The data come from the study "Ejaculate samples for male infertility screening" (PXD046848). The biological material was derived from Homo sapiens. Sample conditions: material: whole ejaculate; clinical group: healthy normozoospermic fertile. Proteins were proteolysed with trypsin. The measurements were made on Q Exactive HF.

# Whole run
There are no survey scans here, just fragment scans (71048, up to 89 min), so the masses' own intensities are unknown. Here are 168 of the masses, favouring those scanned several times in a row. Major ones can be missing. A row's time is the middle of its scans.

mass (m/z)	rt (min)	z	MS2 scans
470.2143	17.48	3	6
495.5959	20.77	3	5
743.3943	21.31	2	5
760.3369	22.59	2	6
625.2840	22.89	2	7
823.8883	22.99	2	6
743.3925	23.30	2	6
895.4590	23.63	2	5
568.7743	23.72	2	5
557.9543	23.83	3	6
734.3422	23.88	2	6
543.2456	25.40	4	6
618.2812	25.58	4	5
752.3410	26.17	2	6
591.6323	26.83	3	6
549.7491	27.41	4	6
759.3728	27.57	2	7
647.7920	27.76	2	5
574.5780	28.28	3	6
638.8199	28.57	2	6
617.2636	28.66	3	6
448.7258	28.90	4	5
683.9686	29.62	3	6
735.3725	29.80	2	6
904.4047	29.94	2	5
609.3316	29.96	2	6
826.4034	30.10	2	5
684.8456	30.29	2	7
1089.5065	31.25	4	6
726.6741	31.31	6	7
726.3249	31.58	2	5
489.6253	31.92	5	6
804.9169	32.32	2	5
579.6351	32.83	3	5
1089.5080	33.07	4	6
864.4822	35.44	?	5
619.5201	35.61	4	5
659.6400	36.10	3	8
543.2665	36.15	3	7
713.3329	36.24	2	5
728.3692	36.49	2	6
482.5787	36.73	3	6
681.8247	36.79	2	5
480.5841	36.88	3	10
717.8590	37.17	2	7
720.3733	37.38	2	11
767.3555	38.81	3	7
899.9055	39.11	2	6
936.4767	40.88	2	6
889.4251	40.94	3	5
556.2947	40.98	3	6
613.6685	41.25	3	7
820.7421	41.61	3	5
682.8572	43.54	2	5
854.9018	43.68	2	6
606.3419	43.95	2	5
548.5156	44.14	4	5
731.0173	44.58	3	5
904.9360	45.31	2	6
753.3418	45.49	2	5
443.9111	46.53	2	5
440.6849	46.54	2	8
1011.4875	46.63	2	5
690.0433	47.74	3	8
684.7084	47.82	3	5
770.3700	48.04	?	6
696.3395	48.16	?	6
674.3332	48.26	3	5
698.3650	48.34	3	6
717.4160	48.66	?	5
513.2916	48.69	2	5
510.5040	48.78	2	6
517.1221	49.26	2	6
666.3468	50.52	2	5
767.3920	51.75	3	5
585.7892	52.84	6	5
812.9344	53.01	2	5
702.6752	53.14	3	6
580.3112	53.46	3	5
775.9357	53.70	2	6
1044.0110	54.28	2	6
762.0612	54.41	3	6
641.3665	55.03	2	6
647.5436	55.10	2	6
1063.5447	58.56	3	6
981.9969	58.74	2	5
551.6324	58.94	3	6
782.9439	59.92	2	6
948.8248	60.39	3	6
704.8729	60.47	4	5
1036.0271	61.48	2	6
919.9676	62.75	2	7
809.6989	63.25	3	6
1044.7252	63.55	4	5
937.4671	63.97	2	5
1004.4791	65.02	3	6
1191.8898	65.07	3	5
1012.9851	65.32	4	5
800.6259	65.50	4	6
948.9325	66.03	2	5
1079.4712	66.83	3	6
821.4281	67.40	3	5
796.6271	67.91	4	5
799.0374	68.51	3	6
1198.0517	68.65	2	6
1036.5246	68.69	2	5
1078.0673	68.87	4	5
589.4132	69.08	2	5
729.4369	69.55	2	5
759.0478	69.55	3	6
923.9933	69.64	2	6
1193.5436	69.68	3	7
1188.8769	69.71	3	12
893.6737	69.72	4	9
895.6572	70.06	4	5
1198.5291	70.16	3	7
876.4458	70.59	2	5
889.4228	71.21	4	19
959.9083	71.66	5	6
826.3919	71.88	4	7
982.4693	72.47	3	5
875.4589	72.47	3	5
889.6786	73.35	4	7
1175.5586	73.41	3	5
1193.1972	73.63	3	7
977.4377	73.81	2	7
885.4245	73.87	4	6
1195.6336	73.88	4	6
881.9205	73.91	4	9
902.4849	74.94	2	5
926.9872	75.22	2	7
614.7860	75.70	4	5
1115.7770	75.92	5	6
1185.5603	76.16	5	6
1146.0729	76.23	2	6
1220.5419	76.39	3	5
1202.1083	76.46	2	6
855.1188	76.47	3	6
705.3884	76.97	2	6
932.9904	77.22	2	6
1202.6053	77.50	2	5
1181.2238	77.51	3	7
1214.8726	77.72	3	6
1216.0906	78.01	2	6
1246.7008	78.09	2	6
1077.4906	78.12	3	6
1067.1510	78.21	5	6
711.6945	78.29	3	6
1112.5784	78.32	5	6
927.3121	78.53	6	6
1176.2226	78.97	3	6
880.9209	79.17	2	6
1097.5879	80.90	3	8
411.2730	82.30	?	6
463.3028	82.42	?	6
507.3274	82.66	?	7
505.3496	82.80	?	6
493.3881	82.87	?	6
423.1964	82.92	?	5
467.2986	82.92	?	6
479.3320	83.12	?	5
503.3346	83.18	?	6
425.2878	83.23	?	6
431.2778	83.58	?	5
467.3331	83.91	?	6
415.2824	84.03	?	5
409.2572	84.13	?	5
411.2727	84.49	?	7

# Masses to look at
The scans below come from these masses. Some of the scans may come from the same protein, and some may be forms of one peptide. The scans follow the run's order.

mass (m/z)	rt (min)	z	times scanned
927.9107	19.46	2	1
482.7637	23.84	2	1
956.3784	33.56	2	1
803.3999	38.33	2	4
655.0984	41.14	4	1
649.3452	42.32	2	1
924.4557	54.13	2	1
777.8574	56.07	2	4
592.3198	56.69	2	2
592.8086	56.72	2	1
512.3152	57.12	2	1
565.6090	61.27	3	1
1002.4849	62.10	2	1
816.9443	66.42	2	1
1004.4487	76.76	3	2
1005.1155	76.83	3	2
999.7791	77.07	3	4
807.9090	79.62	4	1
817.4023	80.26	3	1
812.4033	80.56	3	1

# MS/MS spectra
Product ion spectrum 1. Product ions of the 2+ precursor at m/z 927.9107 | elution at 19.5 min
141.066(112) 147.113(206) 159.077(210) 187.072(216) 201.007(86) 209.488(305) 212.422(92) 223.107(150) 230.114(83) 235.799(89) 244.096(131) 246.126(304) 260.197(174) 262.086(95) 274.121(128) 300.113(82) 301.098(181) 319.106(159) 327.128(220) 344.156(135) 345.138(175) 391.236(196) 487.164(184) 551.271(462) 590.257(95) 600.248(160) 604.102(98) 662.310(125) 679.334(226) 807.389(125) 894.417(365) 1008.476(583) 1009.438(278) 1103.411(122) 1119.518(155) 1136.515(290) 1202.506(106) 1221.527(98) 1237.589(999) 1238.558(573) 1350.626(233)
Match: GEGTC[+57.0215]ITQNSQQC[+57.0215]MLK
Confidence: 99%
Competing matches: none found
Source protein: Acrosomal protein SP-10 (ACRV1, P26436)
Fragment annotation: 1237.589 y10, 1008.476 y8, 551.271 y4, 894.417 y7, 246.126 int. C[+57.0215]I-28, 1136.515 y9, 1350.626 y11, 679.334 y5, 327.128 b4-18, 187.072 b2, 159.077 a2, 147.113 y1, 391.236 y3, 487.164 b5-18, 301.098 int. GTC[+57.0215]-18, 345.138 b4, 260.197 y2, 600.248 b6-18, 319.106 int. GTC[+57.0215], 344.156 int. TQN, 244.096 b3, 274.121 int. C[+57.0215]I, 662.310 y5-17, 807.389 y6, 262.086 int. TC[+57.0215], 230.114 int. TQ

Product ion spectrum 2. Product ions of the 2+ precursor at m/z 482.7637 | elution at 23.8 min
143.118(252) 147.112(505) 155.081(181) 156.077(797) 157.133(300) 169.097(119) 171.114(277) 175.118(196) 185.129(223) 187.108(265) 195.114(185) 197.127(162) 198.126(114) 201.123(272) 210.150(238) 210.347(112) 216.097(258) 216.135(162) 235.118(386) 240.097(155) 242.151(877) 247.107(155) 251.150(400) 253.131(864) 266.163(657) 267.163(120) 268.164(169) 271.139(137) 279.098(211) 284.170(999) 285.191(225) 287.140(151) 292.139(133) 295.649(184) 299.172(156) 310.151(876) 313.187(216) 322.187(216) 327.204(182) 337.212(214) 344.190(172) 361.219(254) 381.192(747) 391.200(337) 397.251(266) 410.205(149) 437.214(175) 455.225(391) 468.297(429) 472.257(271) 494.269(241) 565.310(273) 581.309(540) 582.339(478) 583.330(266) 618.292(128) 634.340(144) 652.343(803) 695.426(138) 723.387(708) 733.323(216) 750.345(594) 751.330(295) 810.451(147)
Match: AGLAASLAGPH
Confidence: 99%
Competing matches: none found
Source protein: Extracellular superoxide dismutase [Cu-Zn] (SOD3, P08294)
Fragment annotation: 242.151 b3, 310.151 y3, 253.131 y2, 652.343 y7, 156.077 y1, 381.192 y4, 723.387 y8, 581.309 y6, 235.118 y2-18, 494.269 y5, 285.191 a4, 313.187 b4, 634.340 y7-18, 292.139 y3-18

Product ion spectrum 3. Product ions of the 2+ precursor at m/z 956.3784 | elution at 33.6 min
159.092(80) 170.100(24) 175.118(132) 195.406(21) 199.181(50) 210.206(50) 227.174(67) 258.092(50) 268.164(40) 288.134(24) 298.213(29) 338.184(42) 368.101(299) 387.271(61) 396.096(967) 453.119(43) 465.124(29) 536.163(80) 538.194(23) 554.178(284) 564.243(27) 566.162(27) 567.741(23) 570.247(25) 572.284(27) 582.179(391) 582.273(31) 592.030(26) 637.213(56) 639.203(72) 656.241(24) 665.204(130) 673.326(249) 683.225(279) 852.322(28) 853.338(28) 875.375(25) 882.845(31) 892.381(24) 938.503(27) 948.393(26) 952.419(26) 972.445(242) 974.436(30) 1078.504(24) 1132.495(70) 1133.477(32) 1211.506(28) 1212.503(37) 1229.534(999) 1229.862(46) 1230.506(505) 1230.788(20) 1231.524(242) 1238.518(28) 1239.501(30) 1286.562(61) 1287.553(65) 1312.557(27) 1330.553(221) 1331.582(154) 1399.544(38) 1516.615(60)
Match: C[+39.9949]DHWTPC[+57.0215]PSDTYAYR
Confidence: 70%
Competing matches: none found
Source protein: Protein FAM3B (FAM3B, P58499), if the peptide is right
Fragment annotation: 1229.534 y10, 396.096 b3, 582.179 b4, 368.101 a3, 554.178 a4, 683.225 b5, 673.326 y5, 972.445 y8, 1330.553 y11, 175.118 y1, 665.204 b5-18, 159.092 imm. W, 1132.495 y9, 258.092 int. PC[+57.0215], 338.184 y2, 1212.503 y10-17, 1211.506 y10-18, 1312.557 y11-18, 572.284 y4, 875.375 y7, 288.134 int. WT

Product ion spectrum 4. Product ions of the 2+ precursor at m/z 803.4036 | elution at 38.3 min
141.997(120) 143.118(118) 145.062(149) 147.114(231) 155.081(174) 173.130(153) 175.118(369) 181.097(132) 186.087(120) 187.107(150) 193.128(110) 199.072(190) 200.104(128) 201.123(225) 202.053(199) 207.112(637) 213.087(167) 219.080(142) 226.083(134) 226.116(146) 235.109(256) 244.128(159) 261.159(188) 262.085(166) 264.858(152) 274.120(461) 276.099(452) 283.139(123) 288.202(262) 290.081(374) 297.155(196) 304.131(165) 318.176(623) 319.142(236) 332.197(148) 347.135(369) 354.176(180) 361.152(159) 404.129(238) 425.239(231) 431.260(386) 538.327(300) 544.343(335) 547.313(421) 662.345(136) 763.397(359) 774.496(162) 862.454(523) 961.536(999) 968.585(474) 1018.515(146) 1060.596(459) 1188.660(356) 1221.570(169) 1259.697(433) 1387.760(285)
Match: AYC[+57.0215]ENPDIVLIGNK
Confidence: 99%
Competing matches: none found
Source protein: Ras-related protein Rab-27B (RAB27B, O00194)
Fragment annotation: 207.112 a2, 318.176 y3, 968.585 y9, 431.260 y4, 544.343 y5, 538.327 int. PDIVL, 235.109 b2, 147.114 y1, 425.239 int. PDIV, 261.159 y2, 244.128 y2-17

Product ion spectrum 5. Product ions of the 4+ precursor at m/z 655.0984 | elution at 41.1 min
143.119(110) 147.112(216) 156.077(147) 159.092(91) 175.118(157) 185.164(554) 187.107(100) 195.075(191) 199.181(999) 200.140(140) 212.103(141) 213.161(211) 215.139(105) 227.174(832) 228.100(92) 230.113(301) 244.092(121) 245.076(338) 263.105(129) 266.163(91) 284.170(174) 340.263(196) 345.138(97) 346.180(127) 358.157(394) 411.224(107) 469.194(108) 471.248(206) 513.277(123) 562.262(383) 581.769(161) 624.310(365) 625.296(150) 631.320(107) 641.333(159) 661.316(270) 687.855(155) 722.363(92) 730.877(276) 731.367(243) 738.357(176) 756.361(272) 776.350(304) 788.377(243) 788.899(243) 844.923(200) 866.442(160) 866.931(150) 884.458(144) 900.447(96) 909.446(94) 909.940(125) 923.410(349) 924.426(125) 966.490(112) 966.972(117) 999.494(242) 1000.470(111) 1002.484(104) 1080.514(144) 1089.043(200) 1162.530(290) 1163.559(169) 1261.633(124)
Match: IILVSSAN[+0.9840]EIDVRPC[+57.0215]PLNPNEHK via the M+1 peak
Confidence: 55%
Competing matches: IILVSSANEIDVRPC[+57.0215]PLNPNEHK via the M+2 peak, 35%
A deamidated peptide is hard to tell from a heavier isotope of the unmodified one.
Source protein: Interleukin-1 receptor type 1 (IL1R1, P14778)
Fragment annotation for the first candidate: 199.181 a2, 227.174 b2, 358.157 int. N[+0.9840]EI, 624.310 y5, 730.877 y12(2+), 788.377 y13(2+), 147.112 y1, 844.923 y14(2+), 340.263 b3, 738.357 y6, 284.170 y2, 1080.514 y19-18(2+), 909.940 y15(2+) 13C, 966.972 y16(2+), 1002.484 y17(2+), 900.447 y15-18(2+), 909.446 y15(2+), 722.363 y12-17(2+), 266.163 y2-18

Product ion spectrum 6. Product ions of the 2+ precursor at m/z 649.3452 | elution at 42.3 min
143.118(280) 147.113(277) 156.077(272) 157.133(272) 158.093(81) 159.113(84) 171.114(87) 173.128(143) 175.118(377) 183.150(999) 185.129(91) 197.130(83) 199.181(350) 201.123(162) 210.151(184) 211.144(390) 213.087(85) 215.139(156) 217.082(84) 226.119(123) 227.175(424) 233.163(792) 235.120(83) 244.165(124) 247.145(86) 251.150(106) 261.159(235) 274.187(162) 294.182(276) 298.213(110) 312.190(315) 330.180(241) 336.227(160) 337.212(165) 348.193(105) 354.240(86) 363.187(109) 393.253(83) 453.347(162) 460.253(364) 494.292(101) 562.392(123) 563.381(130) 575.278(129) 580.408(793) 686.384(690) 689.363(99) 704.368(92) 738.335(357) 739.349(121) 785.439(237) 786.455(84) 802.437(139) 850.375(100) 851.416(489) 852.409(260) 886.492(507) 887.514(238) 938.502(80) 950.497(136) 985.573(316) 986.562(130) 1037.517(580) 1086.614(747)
Match: FISVIYDGEVR
Confidence: 99%
Competing matches: none found
Source protein: Fascin-3 (FSCN3, Q9NQT6)
Fragment annotation: 233.163 a2, 1037.517 y9, 851.416 y7, 175.118 y1, 460.253 y4, 738.335 y6, 330.180 b3-18, 261.159 b2, 274.187 y2, 950.497 y8, 575.278 y5, 348.193 b3, 158.093 y1-17

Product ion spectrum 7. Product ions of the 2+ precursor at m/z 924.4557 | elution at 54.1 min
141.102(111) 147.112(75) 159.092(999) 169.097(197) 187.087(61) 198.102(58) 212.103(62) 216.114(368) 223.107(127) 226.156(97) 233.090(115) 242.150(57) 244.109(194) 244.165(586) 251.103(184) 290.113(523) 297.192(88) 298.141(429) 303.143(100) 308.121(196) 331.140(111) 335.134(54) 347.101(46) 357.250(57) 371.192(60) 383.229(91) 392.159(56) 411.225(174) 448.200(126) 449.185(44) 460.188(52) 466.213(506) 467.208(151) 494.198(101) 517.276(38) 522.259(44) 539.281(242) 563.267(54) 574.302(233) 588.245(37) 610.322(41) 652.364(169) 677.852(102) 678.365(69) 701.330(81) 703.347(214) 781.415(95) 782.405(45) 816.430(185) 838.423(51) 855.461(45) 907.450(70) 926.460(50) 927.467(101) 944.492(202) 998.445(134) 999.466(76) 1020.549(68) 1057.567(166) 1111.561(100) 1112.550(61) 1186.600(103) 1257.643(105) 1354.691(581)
Match: YSGWPAEIQIEGC[+57.0215]IPK
Confidence: 99%
Competing matches: none found
Source protein: Protein FAM3B (FAM3B, P58499)
Fragment annotation: 159.092 imm. W, 244.165 y2, 1354.691 y12, 290.113 b3-18, 298.141 int. PAE, 216.114 int. GW-28, 539.281 int. PAEIQ, 574.302 y5, 703.347 y6, 944.492 y8, 169.097 int. PA, 308.121 b3, 244.109 int. GW, 816.430 y7, 251.103 b2, 411.225 int. PAEI, 652.364 int. PAEIQI, 1057.567 y9, 223.107 a2, 233.090 b2-18, 141.102 int. PA-28, 331.140 int. SGW, 1257.643 y11, 1186.600 y10, 677.852 y12(2+), 494.198 b4, 927.467 y8-17, 226.156 y2-18, 147.112 y1, 371.192 int. EIQ, 242.150 int. IQ, 357.250 y3, 926.460 y8-18, 347.101 int. EGC[+57.0215], 517.276 y4

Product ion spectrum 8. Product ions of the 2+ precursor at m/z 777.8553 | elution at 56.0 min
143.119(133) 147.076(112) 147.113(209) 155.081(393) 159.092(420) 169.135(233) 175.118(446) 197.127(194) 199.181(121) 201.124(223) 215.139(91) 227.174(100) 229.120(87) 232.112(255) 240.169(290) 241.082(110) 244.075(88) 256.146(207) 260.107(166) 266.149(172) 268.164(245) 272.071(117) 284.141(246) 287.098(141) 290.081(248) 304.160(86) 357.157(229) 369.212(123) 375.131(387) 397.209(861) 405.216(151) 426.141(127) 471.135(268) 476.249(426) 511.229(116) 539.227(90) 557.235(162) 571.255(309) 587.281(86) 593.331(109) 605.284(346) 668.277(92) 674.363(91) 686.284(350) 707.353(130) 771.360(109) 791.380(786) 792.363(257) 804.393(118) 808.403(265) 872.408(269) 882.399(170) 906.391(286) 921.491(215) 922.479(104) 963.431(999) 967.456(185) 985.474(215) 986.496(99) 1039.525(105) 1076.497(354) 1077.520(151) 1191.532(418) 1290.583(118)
Match: DGNPWLTFM[+15.9949]GC[+57.0215]LK
Confidence: 90%
Competing matches: none found
Source protein: Prostate and testis expressed protein 1 (PATE1, Q8WXA2)
Fragment annotation: 159.092 imm. W, 872.408 y7, 808.403 y7-64, 921.491 y8-64, 985.474 y8, 147.113 y1, 967.456 y8-18, 287.098 b3, 707.353 y6-64, 771.360 y6
Probably co-isolated: EC[+57.0215]PGIEPVC[+57.0215]VDLGDWEATER (3+, m/z 778.01): 175.118 y1, 290.081 b2, 304.160 y2, 476.249 y4, 557.235 b5, 605.284 y5, 686.284 b6, 882.399 b8, 906.391 y7, 1076.497 y9, 1191.532 y10

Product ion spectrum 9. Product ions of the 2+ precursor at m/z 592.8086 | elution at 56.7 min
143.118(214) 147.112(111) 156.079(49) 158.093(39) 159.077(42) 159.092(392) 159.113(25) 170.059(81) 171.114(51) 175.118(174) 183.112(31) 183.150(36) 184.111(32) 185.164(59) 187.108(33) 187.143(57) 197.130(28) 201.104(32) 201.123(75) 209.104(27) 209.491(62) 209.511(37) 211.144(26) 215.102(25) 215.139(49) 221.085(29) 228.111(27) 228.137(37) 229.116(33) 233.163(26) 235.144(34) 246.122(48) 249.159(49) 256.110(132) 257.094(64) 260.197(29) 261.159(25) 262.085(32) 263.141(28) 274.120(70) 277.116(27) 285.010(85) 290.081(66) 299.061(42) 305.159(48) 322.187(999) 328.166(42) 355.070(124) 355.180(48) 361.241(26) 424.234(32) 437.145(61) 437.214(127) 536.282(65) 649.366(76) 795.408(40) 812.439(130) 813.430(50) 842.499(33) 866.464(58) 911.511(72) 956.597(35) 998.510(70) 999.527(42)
Match: WSVYLVN[+0.9840]FR
Confidence: 99%
Competing matches: none found
Source protein: Prostate and testis expressed protein 1 (PATE1, Q8WXA2)
Fragment annotation: 322.187 y2, 159.092 imm. W, 175.118 y1, 256.110 b2-18, 812.439 y6, 437.214 y3, 649.366 y5, 911.511 y7, 274.120 b2, 536.282 y4, 305.159 y2-17, 246.122 a2, 355.180 b3-18, 795.408 y6-17, 158.093 y1-17, 235.144 int. VY-28, 187.108 int. SV, 263.141 int. VY, 159.113 int. SV-28, 215.102 int. VN[+0.9840]

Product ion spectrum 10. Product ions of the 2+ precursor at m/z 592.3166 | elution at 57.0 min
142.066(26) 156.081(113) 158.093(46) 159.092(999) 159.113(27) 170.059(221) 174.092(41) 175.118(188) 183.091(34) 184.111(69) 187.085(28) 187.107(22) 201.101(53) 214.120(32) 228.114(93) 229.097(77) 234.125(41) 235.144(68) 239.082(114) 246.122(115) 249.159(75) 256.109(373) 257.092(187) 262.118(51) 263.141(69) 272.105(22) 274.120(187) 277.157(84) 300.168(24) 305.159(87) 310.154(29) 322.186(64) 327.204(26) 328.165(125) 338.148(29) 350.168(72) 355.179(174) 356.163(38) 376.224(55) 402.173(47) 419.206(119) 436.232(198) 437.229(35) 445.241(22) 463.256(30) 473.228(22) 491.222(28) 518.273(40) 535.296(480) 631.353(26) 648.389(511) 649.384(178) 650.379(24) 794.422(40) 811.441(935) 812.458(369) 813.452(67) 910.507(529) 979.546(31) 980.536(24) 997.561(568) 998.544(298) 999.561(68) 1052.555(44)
Compared with scan 9, this peptide measures about 0.98 Da lighter. The peaks in common include that scan's b2, y1 and y2. Moved by the same mass: scan 9's y3 to 436.232, y4 to 535.296, y5 to 648.389, y6 to 811.441, y7 to 910.507.
Match: WSVYLVNFR
Confidence: 99%
Competing matches: none found
Source protein: Prostate and testis expressed protein 1 (PATE1, Q8WXA2)
Fragment annotation: 159.092 imm. W, 811.441 y6, 997.561 y8, 910.507 y7, 648.389 y5, 535.296 y4, 256.109 b2-18, 436.232 y3, 175.118 y1, 274.120 b2, 355.179 b3-18, 419.206 y3-17, 246.122 a2, 305.159 y2-17, 277.157 int. YL, 249.159 int. YL-28, 350.168 int. SVY, 322.186 y2, 376.224 int. VYL, 262.118 int. NF, 158.093 y1-17, 234.125 int. NF-28, 518.273 y4-17, 794.422 y6-17, 214.120 int. VN, 979.546 y8-18, 463.256 int. SVYL, 159.113 int. SV-28, 631.353 y5-17, 327.204 int. LVN, 980.536 y8-17, 187.107 int. SV

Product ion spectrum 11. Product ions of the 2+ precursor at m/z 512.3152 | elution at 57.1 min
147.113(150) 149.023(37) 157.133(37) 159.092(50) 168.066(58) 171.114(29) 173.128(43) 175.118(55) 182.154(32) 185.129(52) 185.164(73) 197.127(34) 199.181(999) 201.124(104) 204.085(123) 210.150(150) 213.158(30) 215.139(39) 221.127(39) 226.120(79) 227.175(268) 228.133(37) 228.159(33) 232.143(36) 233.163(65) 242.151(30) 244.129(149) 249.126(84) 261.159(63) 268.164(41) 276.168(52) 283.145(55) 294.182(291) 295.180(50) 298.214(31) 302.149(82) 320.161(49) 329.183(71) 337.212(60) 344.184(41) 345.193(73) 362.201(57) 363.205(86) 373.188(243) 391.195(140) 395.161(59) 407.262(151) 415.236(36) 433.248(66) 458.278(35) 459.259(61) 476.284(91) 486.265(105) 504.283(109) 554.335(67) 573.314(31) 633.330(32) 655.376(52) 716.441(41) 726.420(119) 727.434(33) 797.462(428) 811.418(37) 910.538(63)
Match: IIAATFLFK
Confidence: 99%
Competing matches: none found
Source protein: Isopentenyl-diphosphate Delta-isomerase 1 (IDI1, Q13907)
Fragment annotation: 199.181 a2, 797.462 y7, 294.182 y2, 227.175 b2, 407.262 y3, 147.113 y1, 244.129 int. AAT, 726.420 y6, 249.126 int. TF, 302.149 int. ATF-18, 226.120 int. AAT-18, 554.335 y4, 433.248 int. ATFL, 233.163 int. FL-28, 261.159 int. FL, 910.538 y8, 185.129 int. IA, 655.376 y5, 320.161 int. ATF, 221.127 int. TF-28, 157.133 int. IA-28, 298.214 b3

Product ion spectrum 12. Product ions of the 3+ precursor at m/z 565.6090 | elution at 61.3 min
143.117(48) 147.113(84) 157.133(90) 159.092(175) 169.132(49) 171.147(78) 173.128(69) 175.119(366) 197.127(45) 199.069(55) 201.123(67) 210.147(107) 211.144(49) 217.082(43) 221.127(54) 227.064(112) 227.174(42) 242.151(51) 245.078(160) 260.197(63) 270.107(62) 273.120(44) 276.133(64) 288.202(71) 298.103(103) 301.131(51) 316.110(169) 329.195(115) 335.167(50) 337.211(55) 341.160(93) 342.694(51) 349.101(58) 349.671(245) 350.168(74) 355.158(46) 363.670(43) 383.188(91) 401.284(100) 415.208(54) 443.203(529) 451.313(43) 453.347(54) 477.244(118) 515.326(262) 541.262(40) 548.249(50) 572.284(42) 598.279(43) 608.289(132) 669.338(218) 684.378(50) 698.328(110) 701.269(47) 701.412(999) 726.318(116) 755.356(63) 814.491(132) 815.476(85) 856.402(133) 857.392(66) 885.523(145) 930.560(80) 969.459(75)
Match: RDGNPWLTFMGC[+57.0215]LK
Confidence: 99%
Competing matches: none found
Source protein: Prostate and testis expressed protein 1 (PATE1, Q8WXA2)
Fragment annotation: 443.203 b4, 159.092 imm. W, 856.402 y7, 608.289 y5, 477.244 y4, 726.318 b6, 147.113 y1, 260.197 y2, 755.356 y6, 349.101 int. MGC[+57.0215], 355.158 b6-17(2+), 363.670 b6(2+)

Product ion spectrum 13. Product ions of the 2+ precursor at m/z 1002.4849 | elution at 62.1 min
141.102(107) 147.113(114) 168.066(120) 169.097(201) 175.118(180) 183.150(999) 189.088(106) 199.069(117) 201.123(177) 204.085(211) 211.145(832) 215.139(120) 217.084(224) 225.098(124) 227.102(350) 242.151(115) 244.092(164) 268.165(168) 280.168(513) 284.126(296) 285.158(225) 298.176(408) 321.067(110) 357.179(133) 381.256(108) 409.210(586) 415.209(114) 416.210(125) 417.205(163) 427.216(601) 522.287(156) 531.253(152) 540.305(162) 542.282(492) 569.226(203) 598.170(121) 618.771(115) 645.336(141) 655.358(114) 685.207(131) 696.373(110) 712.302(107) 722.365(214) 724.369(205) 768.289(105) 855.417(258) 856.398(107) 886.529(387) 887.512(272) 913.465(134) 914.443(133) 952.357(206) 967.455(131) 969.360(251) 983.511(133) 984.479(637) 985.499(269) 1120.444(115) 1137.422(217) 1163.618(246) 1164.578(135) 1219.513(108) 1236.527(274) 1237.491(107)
Match: NAVC[+57.0215]C[+57.0215]YNSPAVILPISEP
Confidence: 90%
Competing matches: none found
Source protein: Sperm microtubule inner protein 6 (SPMIP6, Q8NCR6)
Fragment annotation: 427.216 y4-18, 542.282 y5, 227.102 y2-18, 1236.527 b11, 969.360 b8, 285.158 b3, 1120.444 b10-17, 655.358 y6, 1219.513 b11-17, 768.289 b6

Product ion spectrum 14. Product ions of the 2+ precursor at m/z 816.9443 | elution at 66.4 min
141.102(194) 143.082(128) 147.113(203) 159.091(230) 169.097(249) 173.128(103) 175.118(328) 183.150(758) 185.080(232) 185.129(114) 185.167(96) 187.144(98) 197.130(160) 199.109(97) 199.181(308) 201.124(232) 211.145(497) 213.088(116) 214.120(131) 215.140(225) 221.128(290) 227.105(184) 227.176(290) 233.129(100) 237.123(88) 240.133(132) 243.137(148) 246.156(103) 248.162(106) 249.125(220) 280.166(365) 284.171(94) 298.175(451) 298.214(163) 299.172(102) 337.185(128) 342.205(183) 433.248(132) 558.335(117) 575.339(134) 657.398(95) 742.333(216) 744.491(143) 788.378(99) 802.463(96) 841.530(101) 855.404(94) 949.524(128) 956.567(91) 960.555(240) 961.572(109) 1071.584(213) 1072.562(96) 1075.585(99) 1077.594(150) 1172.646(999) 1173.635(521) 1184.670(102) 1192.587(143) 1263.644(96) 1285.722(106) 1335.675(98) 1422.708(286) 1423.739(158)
Match: LSFTLDDALVLQAAR
Confidence: 90%
Competing matches: none found
Source protein: F-box/LRR-repeat protein 8 (FBXL8, Q96CD0)
Fragment annotation: 175.118 y1, 201.124 b2, 1071.584 y10, 558.335 y5, 1285.722 y12, 173.128 a2, 246.156 y2, 1184.670 y11, 841.530 y8, 1075.585 b10, 657.398 y6, 956.567 y9

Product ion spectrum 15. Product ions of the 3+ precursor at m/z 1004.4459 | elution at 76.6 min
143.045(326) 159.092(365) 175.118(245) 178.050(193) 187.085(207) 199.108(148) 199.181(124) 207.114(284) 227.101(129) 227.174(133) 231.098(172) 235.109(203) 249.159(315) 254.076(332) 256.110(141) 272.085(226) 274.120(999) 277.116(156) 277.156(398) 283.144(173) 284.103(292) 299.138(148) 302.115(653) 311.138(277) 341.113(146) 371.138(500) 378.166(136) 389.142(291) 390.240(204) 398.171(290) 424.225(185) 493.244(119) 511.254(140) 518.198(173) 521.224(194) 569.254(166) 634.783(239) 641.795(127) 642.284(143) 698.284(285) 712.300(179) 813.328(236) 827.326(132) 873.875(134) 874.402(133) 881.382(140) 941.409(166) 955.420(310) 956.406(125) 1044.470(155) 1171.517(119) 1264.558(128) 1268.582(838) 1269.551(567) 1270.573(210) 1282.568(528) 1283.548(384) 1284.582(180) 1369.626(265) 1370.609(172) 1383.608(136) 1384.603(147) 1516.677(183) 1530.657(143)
Match: no reliable match

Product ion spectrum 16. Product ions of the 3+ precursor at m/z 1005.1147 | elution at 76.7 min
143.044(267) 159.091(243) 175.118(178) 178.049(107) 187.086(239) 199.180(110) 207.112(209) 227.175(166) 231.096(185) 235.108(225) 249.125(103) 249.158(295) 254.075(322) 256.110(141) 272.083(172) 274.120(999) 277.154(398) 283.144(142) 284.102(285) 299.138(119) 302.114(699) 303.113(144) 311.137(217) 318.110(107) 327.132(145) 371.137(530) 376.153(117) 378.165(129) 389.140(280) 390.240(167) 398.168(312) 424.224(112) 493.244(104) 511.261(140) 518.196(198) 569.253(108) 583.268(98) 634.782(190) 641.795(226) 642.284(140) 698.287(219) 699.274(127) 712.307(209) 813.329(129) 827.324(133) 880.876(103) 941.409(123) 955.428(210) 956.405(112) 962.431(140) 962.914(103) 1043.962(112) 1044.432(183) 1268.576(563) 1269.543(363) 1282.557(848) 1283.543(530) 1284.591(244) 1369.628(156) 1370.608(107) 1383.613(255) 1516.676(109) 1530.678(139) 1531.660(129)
Match: unassigned

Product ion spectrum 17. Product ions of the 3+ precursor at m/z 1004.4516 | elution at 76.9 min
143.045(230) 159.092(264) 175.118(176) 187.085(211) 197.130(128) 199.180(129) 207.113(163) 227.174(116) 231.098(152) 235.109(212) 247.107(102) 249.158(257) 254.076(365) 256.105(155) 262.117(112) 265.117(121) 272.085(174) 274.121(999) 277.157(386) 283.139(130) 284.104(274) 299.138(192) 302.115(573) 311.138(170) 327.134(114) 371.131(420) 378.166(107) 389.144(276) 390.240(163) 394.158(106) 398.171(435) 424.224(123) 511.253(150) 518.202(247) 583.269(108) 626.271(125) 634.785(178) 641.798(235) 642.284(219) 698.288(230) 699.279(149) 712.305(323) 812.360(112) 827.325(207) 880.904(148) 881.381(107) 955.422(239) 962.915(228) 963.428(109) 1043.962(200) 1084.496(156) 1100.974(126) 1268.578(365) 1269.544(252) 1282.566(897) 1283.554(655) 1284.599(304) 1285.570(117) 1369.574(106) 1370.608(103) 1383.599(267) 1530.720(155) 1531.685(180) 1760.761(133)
Match: DWSFYLLYYTEFTPTEKDEYAC[+71.0371]R
Confidence: 70%
Competing matches: none found
Source protein: Beta-2-microglobulin (B2M, P61769), if the peptide is right
Fragment annotation: 274.121 a2, 1282.566 y10, 302.115 b2, 398.171 int. SFY, 371.131 b3-18, 712.305 y5, 389.144 b3, 284.104 b2-18, 1383.599 y11, 159.092 imm. W, 518.202 b4-18, 955.422 y7, 641.798 y10(2+), 235.109 int. SF, 827.325 y6, 1043.962 y16(2+), 299.138 int. YY-28, 175.118 y1, 311.138 int. FY, 390.240 int. YLL, 207.113 int. SF-28, 1084.496 b17-17(2+), 231.098 int. TE, 511.253 int. SFYL, 699.279 b5, 880.904 y14(2+), 1760.761 y14, 199.180 int. LL-28, 424.224 int. FYL, 265.117 int. YT, 227.174 int. LL, 327.134 int. YY, 812.360 b6, 583.269 y4, 378.166 int. TEF, 394.158 int. YTE, 247.107 int. YT-18

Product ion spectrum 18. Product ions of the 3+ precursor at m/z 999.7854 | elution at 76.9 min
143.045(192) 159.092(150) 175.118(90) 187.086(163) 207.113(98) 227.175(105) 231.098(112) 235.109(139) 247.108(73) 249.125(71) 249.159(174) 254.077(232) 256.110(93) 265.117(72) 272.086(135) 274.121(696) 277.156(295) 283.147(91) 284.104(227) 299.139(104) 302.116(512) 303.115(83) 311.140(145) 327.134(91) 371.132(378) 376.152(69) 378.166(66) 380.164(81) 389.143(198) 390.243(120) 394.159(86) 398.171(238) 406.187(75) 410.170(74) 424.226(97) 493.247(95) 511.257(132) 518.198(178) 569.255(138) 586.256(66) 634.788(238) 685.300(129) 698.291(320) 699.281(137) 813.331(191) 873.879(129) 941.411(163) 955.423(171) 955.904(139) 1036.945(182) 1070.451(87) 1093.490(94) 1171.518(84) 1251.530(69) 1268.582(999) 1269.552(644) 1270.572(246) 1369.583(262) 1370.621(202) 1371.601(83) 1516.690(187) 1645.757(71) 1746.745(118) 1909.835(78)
Match: DWSFYLLYYTEFTPTEKDEYAC[+57.0215]R
Confidence: 99%
Competing matches: none found
Source protein: Beta-2-microglobulin (B2M, P61769)
Fragment annotation: 1268.582 y10, 274.121 a2, 302.116 b2, 371.132 b3-18, 698.291 y5, 277.156 int. YL, 1369.583 y11, 634.788 y10(2+), 398.171 int. SFY, 284.104 b2-18, 389.143 b3, 813.331 y6, 1516.690 y12, 1036.945 y16(2+), 518.198 b4-18, 249.159 int. YL-28, 955.423 y15(2+), 941.411 y7, 159.092 imm. W, 311.140 int. FY, 235.109 int. SF, 569.255 y4, 699.281 b5, 511.257 int. SFYL, 873.879 y14(2+), 685.300 y11(2+), 1746.745 y14, 231.098 int. TE, 227.175 int. LL, 299.139 int. YY-28, 207.113 int. SF-28, 424.226 int. FYL, 1093.490 y17(2+), 327.134 int. YY, 283.147 int. FY-28, 175.118 y1, 1070.451 y8, 394.159 int. YTE, 1171.518 y9, 1909.835 y15, 406.187 y3, 247.108 int. YT-18, 265.117 int. YT, 249.125 int. FT, 1251.530 y10-17, 376.152 int. YTE-18, 378.166 int. TEF, 586.256 y9(2+)

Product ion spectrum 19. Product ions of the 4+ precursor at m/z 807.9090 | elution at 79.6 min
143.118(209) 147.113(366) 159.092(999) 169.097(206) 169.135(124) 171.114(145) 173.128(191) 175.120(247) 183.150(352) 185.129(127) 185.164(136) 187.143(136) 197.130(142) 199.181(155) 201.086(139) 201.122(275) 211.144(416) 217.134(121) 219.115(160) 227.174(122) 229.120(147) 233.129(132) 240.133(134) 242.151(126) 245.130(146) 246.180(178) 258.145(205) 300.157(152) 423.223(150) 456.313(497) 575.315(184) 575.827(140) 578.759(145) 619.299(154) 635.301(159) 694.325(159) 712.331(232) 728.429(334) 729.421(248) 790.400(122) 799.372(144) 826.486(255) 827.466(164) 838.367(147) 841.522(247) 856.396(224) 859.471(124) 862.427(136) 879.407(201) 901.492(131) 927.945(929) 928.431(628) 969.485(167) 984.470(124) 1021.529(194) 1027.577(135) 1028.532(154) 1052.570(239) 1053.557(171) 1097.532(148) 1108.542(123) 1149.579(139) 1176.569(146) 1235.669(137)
Match: FPAPVHIC[+57.0215]VSWESSSGIAEFWINGTPLVK
Confidence: 90%
Competing matches: none found
Source protein: Serum amyloid P-component (APCS, P02743)
Fragment annotation: 159.092 imm. W, 927.945 b17(2+), 456.313 y4, 147.113 y1, 728.429 y7, 841.522 y8, 258.145 int. SGI, 1021.529 b9, 246.180 y2, 245.130 b2, 799.372 b14(2+), 1027.577 y9, 240.133 int. SGI-18, 242.151 int. GIA, 1108.542 b10, 217.134 a2

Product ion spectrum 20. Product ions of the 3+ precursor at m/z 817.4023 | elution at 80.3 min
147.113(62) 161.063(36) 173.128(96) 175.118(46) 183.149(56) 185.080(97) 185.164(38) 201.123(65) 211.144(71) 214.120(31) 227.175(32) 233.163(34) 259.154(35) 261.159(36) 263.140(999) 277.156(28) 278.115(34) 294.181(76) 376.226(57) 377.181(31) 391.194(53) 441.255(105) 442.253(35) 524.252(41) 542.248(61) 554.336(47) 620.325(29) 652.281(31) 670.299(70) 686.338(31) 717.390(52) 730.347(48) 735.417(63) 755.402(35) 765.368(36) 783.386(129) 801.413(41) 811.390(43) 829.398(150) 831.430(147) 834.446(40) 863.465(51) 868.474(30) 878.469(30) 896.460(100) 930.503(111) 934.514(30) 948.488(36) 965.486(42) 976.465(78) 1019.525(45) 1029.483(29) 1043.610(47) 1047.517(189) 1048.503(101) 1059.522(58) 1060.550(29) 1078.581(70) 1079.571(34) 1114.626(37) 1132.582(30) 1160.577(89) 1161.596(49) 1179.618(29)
Match: DAMGFLLM[+15.9949]FDLTSQQSFLNVR via the M+1 peak
Confidence: 30%
Competing matches: DAM[+15.9949]GFLLMFDLTSQQSFLNVR via the M+1 peak, 25%
Localization is not certain.
Source protein: Ras-related protein Rab-27B (RAB27B, O00194), if the peptide is right
Fragment annotation for the first candidate: 1078.581 y9, 735.417 y6, 717.390 y6-18, 863.465 y7, 1161.596 y10-18, 730.347 b7-18, 175.118 y1, 811.390 precursor-17(3+), 1060.550 y9-18, 1179.618 y10

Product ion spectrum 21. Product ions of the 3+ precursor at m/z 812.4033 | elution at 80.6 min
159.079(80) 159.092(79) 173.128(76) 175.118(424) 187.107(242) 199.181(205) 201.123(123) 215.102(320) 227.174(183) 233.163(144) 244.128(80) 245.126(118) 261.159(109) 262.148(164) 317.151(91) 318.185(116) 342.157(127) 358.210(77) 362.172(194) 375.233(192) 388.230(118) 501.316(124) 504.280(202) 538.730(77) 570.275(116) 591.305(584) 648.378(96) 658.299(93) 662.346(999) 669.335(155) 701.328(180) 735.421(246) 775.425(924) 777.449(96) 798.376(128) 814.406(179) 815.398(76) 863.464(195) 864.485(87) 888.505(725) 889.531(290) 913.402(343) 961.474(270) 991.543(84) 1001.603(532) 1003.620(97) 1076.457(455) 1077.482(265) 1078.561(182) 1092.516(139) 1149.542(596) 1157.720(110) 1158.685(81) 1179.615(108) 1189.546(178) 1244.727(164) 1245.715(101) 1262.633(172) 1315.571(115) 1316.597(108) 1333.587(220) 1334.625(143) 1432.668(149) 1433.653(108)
Match: DAMGFLLMFDLTSQQSFLNVR via the M+2 peak
Confidence: 90%
Competing matches: none found
Source protein: Ras-related protein Rab-27B (RAB27B, O00194)
Fragment annotation: 175.118 y1, 735.421 y6, 863.464 y7, 1078.561 y9, 501.316 y4, 388.230 y3, 1179.615 y10, 648.378 y5, 991.543 y8, 159.079 a2

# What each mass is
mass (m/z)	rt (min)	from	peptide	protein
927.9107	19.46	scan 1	GEGTC[+57.0215]ITQNSQQC[+57.0215]MLK	ACRV1
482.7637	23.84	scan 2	AGLAASLAGPH	SOD3
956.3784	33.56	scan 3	C[+39.9949]DHWTPC[+57.0215]PSDTYAYR (uncertain)	FAM3B, if the peptide is right
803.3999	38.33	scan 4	AYC[+57.0215]ENPDIVLIGNK	RAB27B
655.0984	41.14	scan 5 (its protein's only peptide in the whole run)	IILVSSAN[+0.9840]EIDVRPC[+57.0215]PLNPNEHK via the M+1 peak (uncertain)	IL1R1 (rests on one peptide)
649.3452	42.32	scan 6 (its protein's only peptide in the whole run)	FISVIYDGEVR	FSCN3 (rests on one peptide)
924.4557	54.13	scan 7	YSGWPAEIQIEGC[+57.0215]IPK	FAM3B
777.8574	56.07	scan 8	DGNPWLTFM[+15.9949]GC[+57.0215]LK	PATE1
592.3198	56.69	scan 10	WSVYLVNFR	PATE1
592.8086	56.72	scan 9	WSVYLVN[+0.9840]FR	PATE1
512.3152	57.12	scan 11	IIAATFLFK	IDI1
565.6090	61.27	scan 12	RDGNPWLTFMGC[+57.0215]LK	PATE1
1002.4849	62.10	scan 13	NAVC[+57.0215]C[+57.0215]YNSPAVILPISEP	SPMIP6
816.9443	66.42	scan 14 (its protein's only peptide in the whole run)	LSFTLDDALVLQAAR	FBXL8 (rests on one peptide)
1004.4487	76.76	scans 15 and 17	DWSFYLLYYTEFTPTEKDEYAC[+71.0371]R (uncertain)	B2M, if the peptide is right
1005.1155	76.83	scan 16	not assigned	-
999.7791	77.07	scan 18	DWSFYLLYYTEFTPTEKDEYAC[+57.0215]R	B2M
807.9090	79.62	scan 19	FPAPVHIC[+57.0215]VSWESSSGIAEFWINGTPLVK	APCS
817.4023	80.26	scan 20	DAMGFLLM[+15.9949]FDLTSQQSFLNVR via the M+1 peak (only a guess)	RAB27B, if the peptide is right
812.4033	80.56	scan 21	DAMGFLLMFDLTSQQSFLNVR via the M+2 peak	RAB27B

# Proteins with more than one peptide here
- Scans 4 and 21: 2 peptides of Ras-related protein Rab-27B (RAB27B, O00194). These scans cover residues 91-111 and 121-134 of its 218 residues. Scan 20 may belong here too.
- Scans 8, 9, 10 and 12: 3 peptides of Prostate and testis expressed protein 1 (PATE1, Q8WXA2). These scans cover residues 83-96 and 106-114 of its 126 residues.